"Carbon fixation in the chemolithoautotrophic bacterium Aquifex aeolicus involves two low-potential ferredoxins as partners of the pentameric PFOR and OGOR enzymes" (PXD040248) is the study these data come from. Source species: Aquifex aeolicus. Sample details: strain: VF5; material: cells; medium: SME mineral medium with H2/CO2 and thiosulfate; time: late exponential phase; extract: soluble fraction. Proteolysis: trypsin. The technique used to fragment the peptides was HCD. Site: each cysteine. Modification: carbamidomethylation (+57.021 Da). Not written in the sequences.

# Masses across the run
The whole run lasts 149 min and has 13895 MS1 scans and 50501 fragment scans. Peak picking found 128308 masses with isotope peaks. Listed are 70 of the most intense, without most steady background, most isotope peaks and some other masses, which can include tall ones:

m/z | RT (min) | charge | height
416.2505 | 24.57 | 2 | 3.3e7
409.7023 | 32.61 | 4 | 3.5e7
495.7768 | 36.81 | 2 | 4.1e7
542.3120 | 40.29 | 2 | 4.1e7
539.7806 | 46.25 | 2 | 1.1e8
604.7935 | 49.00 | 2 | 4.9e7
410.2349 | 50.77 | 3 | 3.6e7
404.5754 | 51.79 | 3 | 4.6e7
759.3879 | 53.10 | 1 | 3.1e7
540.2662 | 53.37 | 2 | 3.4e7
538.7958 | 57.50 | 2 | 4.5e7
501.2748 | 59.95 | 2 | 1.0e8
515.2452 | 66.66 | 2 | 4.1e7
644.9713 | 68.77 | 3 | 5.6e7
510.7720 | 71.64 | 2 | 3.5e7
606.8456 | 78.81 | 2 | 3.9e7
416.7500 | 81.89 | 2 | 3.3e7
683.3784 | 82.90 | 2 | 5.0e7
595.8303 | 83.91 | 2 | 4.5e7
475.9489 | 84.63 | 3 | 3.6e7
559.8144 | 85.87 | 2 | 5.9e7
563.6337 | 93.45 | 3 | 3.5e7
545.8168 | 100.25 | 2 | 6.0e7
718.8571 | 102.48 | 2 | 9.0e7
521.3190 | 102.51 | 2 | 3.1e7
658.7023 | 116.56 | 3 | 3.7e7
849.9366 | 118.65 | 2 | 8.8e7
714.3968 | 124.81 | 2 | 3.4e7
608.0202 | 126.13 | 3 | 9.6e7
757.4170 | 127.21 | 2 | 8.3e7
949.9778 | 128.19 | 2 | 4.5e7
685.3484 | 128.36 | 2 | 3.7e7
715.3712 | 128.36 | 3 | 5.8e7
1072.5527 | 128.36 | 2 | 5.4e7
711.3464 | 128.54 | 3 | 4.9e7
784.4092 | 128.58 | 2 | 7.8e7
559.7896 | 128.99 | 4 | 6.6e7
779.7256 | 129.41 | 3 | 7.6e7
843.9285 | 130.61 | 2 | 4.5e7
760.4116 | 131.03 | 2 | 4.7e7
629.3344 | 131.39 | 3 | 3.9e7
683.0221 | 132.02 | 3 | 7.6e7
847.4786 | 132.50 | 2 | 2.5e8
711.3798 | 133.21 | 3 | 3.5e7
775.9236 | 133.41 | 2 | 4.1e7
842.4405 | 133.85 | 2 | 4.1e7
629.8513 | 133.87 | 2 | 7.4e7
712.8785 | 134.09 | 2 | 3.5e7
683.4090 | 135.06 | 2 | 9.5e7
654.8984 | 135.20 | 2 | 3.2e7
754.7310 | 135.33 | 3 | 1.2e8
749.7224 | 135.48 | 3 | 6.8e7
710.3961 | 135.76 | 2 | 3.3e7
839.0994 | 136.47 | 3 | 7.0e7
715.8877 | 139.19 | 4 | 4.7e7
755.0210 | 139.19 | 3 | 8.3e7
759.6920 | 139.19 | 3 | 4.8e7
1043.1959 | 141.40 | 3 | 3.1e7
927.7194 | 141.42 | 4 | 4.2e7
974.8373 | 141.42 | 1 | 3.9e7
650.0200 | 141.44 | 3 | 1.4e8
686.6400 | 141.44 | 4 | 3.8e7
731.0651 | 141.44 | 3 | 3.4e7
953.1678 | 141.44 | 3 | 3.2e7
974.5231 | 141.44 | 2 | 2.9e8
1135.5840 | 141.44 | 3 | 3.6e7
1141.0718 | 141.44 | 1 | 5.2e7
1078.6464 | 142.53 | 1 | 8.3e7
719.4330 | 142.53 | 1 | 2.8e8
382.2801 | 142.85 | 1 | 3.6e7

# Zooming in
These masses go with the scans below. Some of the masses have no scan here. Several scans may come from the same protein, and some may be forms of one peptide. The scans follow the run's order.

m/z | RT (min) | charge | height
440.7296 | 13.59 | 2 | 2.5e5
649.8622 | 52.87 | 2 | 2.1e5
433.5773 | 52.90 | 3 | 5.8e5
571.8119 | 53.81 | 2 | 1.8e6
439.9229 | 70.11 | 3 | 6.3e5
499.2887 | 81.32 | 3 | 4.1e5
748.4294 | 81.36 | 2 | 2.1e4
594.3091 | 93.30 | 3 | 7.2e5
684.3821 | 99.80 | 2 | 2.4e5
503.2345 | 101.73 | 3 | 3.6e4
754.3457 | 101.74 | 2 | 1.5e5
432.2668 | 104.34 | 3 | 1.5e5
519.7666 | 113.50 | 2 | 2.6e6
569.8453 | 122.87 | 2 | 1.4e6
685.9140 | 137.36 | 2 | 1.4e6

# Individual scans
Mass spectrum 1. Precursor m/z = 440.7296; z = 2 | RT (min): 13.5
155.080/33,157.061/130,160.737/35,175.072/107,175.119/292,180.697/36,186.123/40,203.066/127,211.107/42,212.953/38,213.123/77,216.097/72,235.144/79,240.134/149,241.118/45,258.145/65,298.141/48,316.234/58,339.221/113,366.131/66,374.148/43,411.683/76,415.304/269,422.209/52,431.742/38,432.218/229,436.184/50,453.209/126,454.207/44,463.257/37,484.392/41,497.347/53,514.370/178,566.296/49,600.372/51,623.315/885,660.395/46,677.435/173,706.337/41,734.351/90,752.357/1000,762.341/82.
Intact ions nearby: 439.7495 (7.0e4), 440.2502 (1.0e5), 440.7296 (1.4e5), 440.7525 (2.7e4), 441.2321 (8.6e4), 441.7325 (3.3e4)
Ion assignments:
ion	m/z
y1 +R	175.119
y3 +YD	453.209
y4 +L	566.296
y5 +G	623.315
y6 +E	752.357
b2 +KE	258.145
b6	706.337
y3-NH3	436.184
y6-H2O	734.351
b2-H2O	240.134
b2-NH3	241.118
b3-NH3	298.141
precursor-NH3^2+	432.218
Candidates, best first: {"KEGLYDR": "99%"}

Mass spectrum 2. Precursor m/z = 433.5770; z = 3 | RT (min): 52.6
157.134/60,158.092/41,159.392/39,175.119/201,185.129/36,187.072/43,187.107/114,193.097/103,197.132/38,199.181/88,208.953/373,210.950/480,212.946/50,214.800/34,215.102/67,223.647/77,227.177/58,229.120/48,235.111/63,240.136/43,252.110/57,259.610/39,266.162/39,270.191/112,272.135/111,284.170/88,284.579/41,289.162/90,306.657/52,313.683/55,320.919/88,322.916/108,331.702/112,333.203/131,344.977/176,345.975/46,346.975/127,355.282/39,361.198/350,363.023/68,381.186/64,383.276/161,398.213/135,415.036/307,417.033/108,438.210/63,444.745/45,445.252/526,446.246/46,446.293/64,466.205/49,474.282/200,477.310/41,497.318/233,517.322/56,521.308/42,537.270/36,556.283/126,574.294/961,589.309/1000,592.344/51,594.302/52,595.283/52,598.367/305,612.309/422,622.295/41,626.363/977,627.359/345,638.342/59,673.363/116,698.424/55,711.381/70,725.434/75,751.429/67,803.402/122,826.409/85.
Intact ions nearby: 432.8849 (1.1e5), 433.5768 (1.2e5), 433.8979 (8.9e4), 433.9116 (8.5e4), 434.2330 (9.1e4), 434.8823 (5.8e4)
Ion assignments:
ion	m/z
y1 +R	175.119
y2 +N	289.162
y4 +GV	445.252
y5 +E	574.294
y6 +V	673.363
b2 +RI	270.191
b3 +I	383.276
b4 +N	497.318
b5 +E	626.363
b5^2+	313.683
b6 +V	725.434
y1-NH3	158.092
y2-NH3	272.135
y5-H2O	556.283
a3	355.282
a5	598.367
Candidates, best first: {"RIINEVEGVNR": "99%"}
Looks chimeric with: RGFIDVDVNHK/3 at m/z 433.90, with y2 284.170, b3 361.198, y3 398.213, b4 474.282, b5 589.309, y5 612.309, y6 711.381, b7 803.402, y7 826.409

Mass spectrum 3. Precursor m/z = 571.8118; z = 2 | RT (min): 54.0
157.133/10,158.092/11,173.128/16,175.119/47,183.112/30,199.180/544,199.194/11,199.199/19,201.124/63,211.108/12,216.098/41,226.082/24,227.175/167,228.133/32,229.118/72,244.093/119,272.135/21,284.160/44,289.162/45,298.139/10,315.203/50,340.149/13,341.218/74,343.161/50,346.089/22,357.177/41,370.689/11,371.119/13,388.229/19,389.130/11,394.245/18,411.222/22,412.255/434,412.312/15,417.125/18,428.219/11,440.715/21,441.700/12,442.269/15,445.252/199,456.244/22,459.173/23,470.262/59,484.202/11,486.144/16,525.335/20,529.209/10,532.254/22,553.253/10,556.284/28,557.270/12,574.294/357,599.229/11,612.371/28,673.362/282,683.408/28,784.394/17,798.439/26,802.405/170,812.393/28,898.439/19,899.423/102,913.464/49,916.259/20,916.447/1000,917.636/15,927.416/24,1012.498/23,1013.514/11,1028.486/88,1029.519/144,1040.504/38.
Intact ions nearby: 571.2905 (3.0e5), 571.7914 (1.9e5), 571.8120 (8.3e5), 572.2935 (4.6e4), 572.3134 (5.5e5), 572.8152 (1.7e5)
Against scan 2, the neutral mass is about 156.10 Da lighter. Shared peaks include scan 2's y1, y2, y4, y5 and y6. Shifted by that mass: that scan's b3 to 227.175 (b2 here), b4 to 341.218 (b3 here), b5 to 470.262 (b4 here).
Ion assignments:
ion	m/z
y1 +R	175.119
y2 +N	289.162
y3 +V	388.229
y4 +G	445.252
y5 +E	574.294
y6 +V	673.362
y7 +E	802.405
y8 +N	916.447
b2 +II	227.175
b3 +N	341.218
b4 +E	470.262
y1-NH3	158.092
y2-NH3	272.135
y5-H2O	556.284
y5-NH3	557.270
y7-H2O	784.394
y8-H2O	898.439
y8-NH3	899.423
y9-NH3	1012.498
a2	199.180
internal NE-CO	216.098
internal NE-H2O	226.082
internal IN	228.133
internal NE	244.093
internal NEV	343.161
internal INE	357.177
internal INEV	456.244
Candidates, best first: {"IINEVEGVNR": "99%"}
Looks chimeric with: IDDDASIPPAK/2 at m/z 571.29, with b2 229.118, y3 315.203, y4 412.255, b4 459.173, y5 525.335, y6 612.371, y7 683.408, y8 798.439, y9 913.464, y10 1028.486

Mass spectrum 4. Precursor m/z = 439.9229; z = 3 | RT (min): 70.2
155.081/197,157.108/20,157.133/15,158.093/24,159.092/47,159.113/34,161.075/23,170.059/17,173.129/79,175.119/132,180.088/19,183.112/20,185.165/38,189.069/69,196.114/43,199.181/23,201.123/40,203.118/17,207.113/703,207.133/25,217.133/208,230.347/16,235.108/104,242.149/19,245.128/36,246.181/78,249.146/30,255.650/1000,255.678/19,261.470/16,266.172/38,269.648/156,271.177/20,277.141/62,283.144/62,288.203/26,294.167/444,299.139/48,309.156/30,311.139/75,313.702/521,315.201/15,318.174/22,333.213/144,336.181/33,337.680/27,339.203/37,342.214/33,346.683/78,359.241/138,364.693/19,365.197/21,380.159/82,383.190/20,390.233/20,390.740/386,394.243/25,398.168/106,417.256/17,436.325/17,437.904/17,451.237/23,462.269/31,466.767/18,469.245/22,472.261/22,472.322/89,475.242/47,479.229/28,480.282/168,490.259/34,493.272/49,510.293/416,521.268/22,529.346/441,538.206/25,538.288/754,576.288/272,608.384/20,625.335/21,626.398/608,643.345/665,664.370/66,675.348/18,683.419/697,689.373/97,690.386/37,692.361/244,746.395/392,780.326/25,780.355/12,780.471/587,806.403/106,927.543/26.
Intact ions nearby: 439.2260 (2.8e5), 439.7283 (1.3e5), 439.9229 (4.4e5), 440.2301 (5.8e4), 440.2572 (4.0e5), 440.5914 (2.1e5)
Ion assignments:
ion	m/z
y1 +R	175.119
y2 +I	288.203
y3 +A	359.241
y4 +L	472.322
y5 +G	529.346
y6 +P	626.398
y6^2+	313.702
y7 +G	683.419
y7^2+	342.214
y8 +P	780.471
y8^2+	390.740
y9 +F	927.543
b2 +RH	294.167
b3^2+ +P	196.114
b4 +F	538.288
b4^2+	269.648
b5^2+ +P	318.174
b6 +G	692.361
b6^2+	346.683
y1-H2O	157.108
y1-NH3	158.093
y2-NH3	271.177
b2-NH3	277.141
b6-H2O^2+	337.680
a2	266.172
a4	510.293
a6	664.370
internal PG	155.081
internal PF-CO	217.133
internal GLA	242.149
internal PF	245.128
internal PGPG	309.156
internal PGLA	339.203
Candidates, best first: {"RHPFPGPGLAIR": "99%"}

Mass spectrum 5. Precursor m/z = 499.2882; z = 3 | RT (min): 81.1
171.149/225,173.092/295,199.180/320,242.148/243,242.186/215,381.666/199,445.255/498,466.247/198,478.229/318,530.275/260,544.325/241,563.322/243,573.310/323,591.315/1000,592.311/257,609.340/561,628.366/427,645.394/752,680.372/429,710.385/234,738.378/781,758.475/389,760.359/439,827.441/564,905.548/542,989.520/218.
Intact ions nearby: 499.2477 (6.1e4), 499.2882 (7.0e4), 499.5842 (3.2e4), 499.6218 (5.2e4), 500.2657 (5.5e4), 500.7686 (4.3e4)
Ion assignments:
ion	m/z
y5	645.394
y6 +I	758.475
y7 +F	905.548
b4	478.229
b5 +I	591.315
b6 +F	738.378
y5-NH3	628.366
b5-H2O	573.310
a5	563.322
a6	710.385
internal IQ	242.148
internal LK	242.186
Candidates, best first: {"KADYIFIQELKK": "90%"}

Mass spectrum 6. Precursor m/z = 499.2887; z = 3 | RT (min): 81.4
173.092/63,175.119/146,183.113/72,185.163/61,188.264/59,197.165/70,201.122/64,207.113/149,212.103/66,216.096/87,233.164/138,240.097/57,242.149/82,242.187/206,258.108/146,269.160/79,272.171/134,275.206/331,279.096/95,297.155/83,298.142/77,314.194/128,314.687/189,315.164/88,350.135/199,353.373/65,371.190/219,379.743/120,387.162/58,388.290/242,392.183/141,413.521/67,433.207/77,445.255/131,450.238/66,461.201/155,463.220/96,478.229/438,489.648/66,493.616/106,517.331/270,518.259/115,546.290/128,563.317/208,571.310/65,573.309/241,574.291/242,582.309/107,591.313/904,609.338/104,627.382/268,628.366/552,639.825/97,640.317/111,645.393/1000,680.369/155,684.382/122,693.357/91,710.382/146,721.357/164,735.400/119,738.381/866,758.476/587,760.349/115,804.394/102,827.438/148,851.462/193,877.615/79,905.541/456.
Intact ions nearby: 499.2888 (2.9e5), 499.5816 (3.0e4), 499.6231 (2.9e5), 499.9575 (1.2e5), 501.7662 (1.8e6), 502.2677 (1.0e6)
The same precursor as scan 5 and at about the same time. Recurring here: scan 5's b4, b5, b6, y5, y6 and y7.
Ion assignments:
ion	m/z
y2 +KK	275.206
y3 +L	388.290
y4 +E	517.331
y5 +Q	645.393
y6 +I	758.476
y6^2+	379.743
y7 +F	905.541
y11^2+	684.382
b3 +KAD	315.164
b4 +Y	478.229
b5 +I	591.313
b6 +F	738.381
b7 +I	851.462
y5-H2O	627.382
y5-NH3	628.366
y5-H2O^2+	314.194
y5-NH3^2+	314.687
b2-NH3	183.113
b3-H2O	297.155
b3-NH3	298.142
b4-NH3	461.201
b5-H2O	573.309
b5-NH3	574.291
b6-NH3	721.357
a5	563.317
a6	710.382
precursor-NH3^3+	493.616
internal QE-H2O	240.097
internal IQ	242.149
internal LK	242.187
internal QE	258.108
internal DY	279.096
internal ADY	350.135
internal IQE	371.190
internal DYI	392.183
internal ADYI	463.220
internal FIQE	518.259
Candidates, best first: {"KADYIFIQELKK": "99%"}

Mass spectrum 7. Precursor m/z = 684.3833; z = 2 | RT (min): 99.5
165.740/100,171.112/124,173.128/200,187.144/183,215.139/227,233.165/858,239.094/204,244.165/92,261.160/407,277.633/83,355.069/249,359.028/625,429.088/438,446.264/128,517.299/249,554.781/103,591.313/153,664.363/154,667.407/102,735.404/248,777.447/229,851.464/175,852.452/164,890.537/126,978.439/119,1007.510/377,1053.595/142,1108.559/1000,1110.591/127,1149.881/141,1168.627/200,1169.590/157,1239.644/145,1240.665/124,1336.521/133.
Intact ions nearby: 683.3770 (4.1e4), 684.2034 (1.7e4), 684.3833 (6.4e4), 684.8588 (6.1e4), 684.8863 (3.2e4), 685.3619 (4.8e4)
Compared with scan 5, the neutral mass is about 128.09 Da lighter. Recurring here: scan 5's b5. Moved by the same mass: scan 5's y5 to 517.299 (y4 here), y7 to 777.447 (y6 here).
Ion assignments:
ion	m/z
y4	517.299
y6 +FI	777.447
y7 +I	890.537
y8 +Y	1053.595
y9 +D	1168.627
y10 +A	1239.644
b5	591.313
b7 +FI	851.464
b9 +QE	1108.559
b9^2+	554.781
Candidates, best first: {"KADYIFIQELK": "99%"}

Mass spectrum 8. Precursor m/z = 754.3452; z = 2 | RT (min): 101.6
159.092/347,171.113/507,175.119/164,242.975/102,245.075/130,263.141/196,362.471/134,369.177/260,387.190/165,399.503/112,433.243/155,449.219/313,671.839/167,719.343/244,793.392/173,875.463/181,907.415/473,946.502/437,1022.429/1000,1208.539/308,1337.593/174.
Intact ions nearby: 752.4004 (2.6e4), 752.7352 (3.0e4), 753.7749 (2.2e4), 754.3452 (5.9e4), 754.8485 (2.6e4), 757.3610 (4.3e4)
Ion assignments:
ion	m/z
y1 +R	175.119
y6	719.343
y8 +GM	907.415
y9 +D	1022.429
y11 +SV	1208.539
y12 +E	1337.593
b2 +AV	171.113
b4 +ES	387.190
b4-H2O	369.177
imm. W	159.092
Candidates, best first: {"AVESVDGMTADWAR": "99%"}

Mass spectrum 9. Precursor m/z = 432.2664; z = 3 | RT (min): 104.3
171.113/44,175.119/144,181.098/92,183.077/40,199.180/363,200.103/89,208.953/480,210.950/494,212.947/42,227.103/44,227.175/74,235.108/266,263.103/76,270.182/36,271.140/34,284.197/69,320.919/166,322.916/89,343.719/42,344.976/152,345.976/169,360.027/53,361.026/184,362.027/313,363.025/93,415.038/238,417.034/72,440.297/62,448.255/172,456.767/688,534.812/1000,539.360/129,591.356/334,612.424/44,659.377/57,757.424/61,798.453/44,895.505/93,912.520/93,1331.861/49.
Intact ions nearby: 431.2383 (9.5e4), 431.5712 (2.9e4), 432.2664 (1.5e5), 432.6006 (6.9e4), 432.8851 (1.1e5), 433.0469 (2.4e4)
Ion assignments:
ion	m/z
y1 +R	175.119
y5^2+	343.719
y7 +PE	912.520
y7^2+	456.767
y9^2+ +GV	534.812
y10^2+ +L	591.356
b2 +LL	227.175
b3 +G	284.197
y6-NH3	798.453
y7-NH3	895.505
y7-NH3^2+	448.255
a2	199.180
internal LG	171.113
internal PE	227.103
internal LGV	270.182
Candidates, best first: {"LLGVPEEILRR": "99%"}

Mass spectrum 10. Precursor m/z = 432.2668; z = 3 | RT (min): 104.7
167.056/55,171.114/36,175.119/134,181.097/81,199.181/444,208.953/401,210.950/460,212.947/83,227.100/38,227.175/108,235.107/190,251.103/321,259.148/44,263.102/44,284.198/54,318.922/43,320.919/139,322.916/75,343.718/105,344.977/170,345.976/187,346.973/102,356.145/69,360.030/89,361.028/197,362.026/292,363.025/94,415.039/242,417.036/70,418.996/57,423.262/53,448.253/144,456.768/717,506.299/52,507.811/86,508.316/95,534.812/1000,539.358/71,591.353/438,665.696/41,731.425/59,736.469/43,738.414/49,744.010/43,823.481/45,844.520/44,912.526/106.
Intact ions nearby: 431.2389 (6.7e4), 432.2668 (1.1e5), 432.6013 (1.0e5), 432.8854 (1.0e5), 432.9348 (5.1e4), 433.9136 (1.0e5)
The same precursor as scan 9 and at about the same time. Recurring here: that scan's b2, b3, y1, y5^2+, y7, y7^2+, y9^2+ and y10^2+.
Ion assignments:
ion	m/z
y1 +R	175.119
y5^2+	343.718
y7 +PE	912.526
y7^2+	456.768
y8^2+ +V	506.299
y9^2+ +G	534.812
y10^2+ +L	591.353
b2 +LL	227.175
b3 +G	284.198
y7-NH3^2+	448.253
a2	199.181
internal LG	171.114
internal PE	227.100
internal PEE	356.145
internal PEEILR	738.414
Candidates, best first: {"LLGVPEEILRR": "99%"}

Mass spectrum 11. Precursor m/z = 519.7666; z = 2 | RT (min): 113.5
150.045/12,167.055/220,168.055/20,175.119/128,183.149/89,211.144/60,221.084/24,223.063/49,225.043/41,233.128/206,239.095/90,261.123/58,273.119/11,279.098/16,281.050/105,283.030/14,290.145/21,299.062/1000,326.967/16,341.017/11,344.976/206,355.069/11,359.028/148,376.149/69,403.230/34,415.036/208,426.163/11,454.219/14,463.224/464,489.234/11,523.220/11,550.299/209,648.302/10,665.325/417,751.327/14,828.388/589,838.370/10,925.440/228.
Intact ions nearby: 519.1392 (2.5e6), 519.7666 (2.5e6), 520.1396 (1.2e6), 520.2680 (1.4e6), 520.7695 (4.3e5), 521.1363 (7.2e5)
Ion assignments:
ion	m/z
y1 +R	175.119
y2 +D	290.145
y3 +L	403.230
y4 +F	550.299
y5 +D	665.325
y6 +Y	828.388
y7 +P	925.440
y7^2+	463.224
b2 +LP	211.144
b4 +YD	489.234
y2-NH3	273.119
y5-NH3	648.302
y7-H2O^2+	454.219
a2	183.149
internal PY-CO	233.128
internal PY	261.123
internal YD	279.098
internal PYD	376.149
internal YDF	426.163
internal PYDF	523.220
internal PYDFLD	751.327
Candidates, best first: {"LPYDFLDR": "99%"}

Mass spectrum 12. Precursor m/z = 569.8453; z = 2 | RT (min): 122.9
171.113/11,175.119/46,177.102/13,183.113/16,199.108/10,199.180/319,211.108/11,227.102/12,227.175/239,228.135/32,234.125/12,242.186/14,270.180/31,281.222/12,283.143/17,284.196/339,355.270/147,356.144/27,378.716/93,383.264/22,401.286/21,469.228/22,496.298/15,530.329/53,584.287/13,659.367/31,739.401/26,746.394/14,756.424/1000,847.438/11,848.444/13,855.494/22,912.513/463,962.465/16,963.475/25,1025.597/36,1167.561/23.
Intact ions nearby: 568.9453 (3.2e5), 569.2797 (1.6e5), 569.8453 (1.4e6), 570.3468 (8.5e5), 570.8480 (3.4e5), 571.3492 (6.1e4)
Compared with scan 9, the neutral mass is about 156.10 Da lighter. The peaks in common include scan 9's b2, b3 and y1. Moved by the same mass, divided by the ion's charge: scan 9's y7 to 756.424 (y6 here), y7^2+ to 378.716 (y6^2+ here).
Ion assignments:
ion	m/z
y1 +R	175.119
y3 +IL	401.286
y4 +E	530.329
y5 +E	659.367
y6 +P	756.424
y6^2+	378.716
y7 +V	855.494
y8 +G	912.513
y9 +L	1025.597
b2 +LL	227.175
b3 +G	284.196
b4 +V	383.264
y6-NH3	739.401
a2	199.180
a4	355.270
internal LG	171.113
internal PE-CO	199.108
internal PE	227.102
internal LGV	270.180
internal PEE	356.144
internal PEEI	469.228
Candidates, best first: {"LLGVPEEILR": "99%"}

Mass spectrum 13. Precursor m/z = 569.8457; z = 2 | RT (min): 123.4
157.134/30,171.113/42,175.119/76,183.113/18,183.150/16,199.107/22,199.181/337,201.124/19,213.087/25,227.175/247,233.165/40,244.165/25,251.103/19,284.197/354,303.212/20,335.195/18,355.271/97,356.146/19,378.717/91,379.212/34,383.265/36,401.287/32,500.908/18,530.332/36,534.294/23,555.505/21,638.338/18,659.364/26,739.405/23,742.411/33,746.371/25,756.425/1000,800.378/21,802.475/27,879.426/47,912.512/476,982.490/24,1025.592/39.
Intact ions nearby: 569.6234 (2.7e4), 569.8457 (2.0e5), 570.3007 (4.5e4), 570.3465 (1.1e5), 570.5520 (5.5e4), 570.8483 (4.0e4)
Same precursor as scan 12 and at about the same time. The peaks in common include scan 12's b4, y1, y3, y4, y6, y6^2+, y8 and y9.
Ion assignments:
ion	m/z
y1 +R	175.119
y3 +IL	401.287
y4 +E	530.332
y6 +PE	756.425
y6^2+	378.717
y8 +GV	912.512
y9 +L	1025.592
b2 +LL	227.175
b3 +G	284.197
b4 +V	383.265
y6-NH3	739.405
a2	199.181
a4	355.271
internal LG	171.113
internal PEE	356.146
Candidates, best first: {"LLGVPEEILR": "99%"}

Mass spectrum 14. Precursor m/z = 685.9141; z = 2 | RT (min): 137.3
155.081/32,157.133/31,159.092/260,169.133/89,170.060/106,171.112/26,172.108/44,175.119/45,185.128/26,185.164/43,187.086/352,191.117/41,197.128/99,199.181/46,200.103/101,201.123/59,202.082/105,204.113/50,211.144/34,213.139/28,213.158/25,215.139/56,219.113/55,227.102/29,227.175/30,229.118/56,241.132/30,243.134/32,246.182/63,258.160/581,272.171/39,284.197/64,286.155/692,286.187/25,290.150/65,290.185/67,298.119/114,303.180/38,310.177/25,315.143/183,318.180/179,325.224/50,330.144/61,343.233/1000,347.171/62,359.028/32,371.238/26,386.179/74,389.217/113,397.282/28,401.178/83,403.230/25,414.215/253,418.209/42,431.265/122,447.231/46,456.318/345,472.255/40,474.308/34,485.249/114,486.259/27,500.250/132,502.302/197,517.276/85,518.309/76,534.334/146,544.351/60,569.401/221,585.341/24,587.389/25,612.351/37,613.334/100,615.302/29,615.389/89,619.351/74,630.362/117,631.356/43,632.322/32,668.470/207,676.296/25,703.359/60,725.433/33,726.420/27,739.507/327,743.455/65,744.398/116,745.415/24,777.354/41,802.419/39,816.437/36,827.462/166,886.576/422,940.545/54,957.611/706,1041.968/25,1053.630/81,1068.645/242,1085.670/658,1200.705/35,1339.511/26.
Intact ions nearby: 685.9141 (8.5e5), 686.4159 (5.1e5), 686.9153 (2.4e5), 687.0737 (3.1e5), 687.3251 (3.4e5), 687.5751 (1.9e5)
Ion assignments:
ion	m/z
y2 +VK	246.182
y3 +P	343.233
y4 +L	456.318
y5 +L	569.401
y6 +V	668.470
y7 +A	739.507
y8 +F	886.576
y9 +A	957.611
y10 +Q	1085.670
b2 +VW	286.155
b3 +Q	414.215
b4 +A	485.249
b5 +F	632.322
b6 +A	703.359
b7 +V	802.419
y3-H2O	325.224
y10-NH3	1068.645
a2	258.160
internal PV-CO	169.133
internal AV	171.112
internal QA-CO	172.108
internal VL-CO	185.164
internal AF-CO	191.117
internal PV	197.128
internal LL-CO	199.181
internal QA	200.103
internal LP	211.144
internal VL	213.158
internal AF	219.113
internal LL	227.175
internal AVL	284.197
internal AFA	290.150
internal WQ	315.143
internal FAV	318.180
internal QAF	347.171
internal WQA	386.179
internal AFAV	389.217
internal AVLL	397.282
internal QAFA	418.209
internal FAVL	431.265
imm. W	159.092
Candidates, best first: {"VWQAFAVLLPVK": "99%"}

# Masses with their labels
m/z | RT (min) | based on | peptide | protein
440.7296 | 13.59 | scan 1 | KEGLYDR | guaA
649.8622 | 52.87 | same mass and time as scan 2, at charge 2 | RIINEVEGVNR | guaA
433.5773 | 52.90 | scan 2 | RIINEVEGVNR | guaA
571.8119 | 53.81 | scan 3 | IINEVEGVNR | guaA
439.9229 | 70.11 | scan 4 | RHPFPGPGLAIR | guaA
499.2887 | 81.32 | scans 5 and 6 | KADYIFIQELKK | guaA
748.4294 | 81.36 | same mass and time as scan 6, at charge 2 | KADYIFIQELKK | guaA
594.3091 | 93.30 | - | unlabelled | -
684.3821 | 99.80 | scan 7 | KADYIFIQELK | guaA
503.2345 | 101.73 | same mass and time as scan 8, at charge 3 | AVESVDGMTADWAR | guaA
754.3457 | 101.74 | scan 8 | AVESVDGMTADWAR | guaA
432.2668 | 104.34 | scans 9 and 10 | LLGVPEEILRR | guaA
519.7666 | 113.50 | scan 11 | LPYDFLDR | guaA
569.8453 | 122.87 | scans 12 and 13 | LLGVPEEILR | guaA
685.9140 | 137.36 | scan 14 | VWQAFAVLLPVK | guaA

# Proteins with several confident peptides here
- Scans 1, 2, 3, 4, 5, 6, 7, 8, 9, 10, 11, 12, 13 and 14: 11 peptides of GMP synthase [glutamine-hydrolyzing] (guaA, O66601). These scans cover residues 375-396, 411-440, 459-480 and 484-494 of its 510 residues.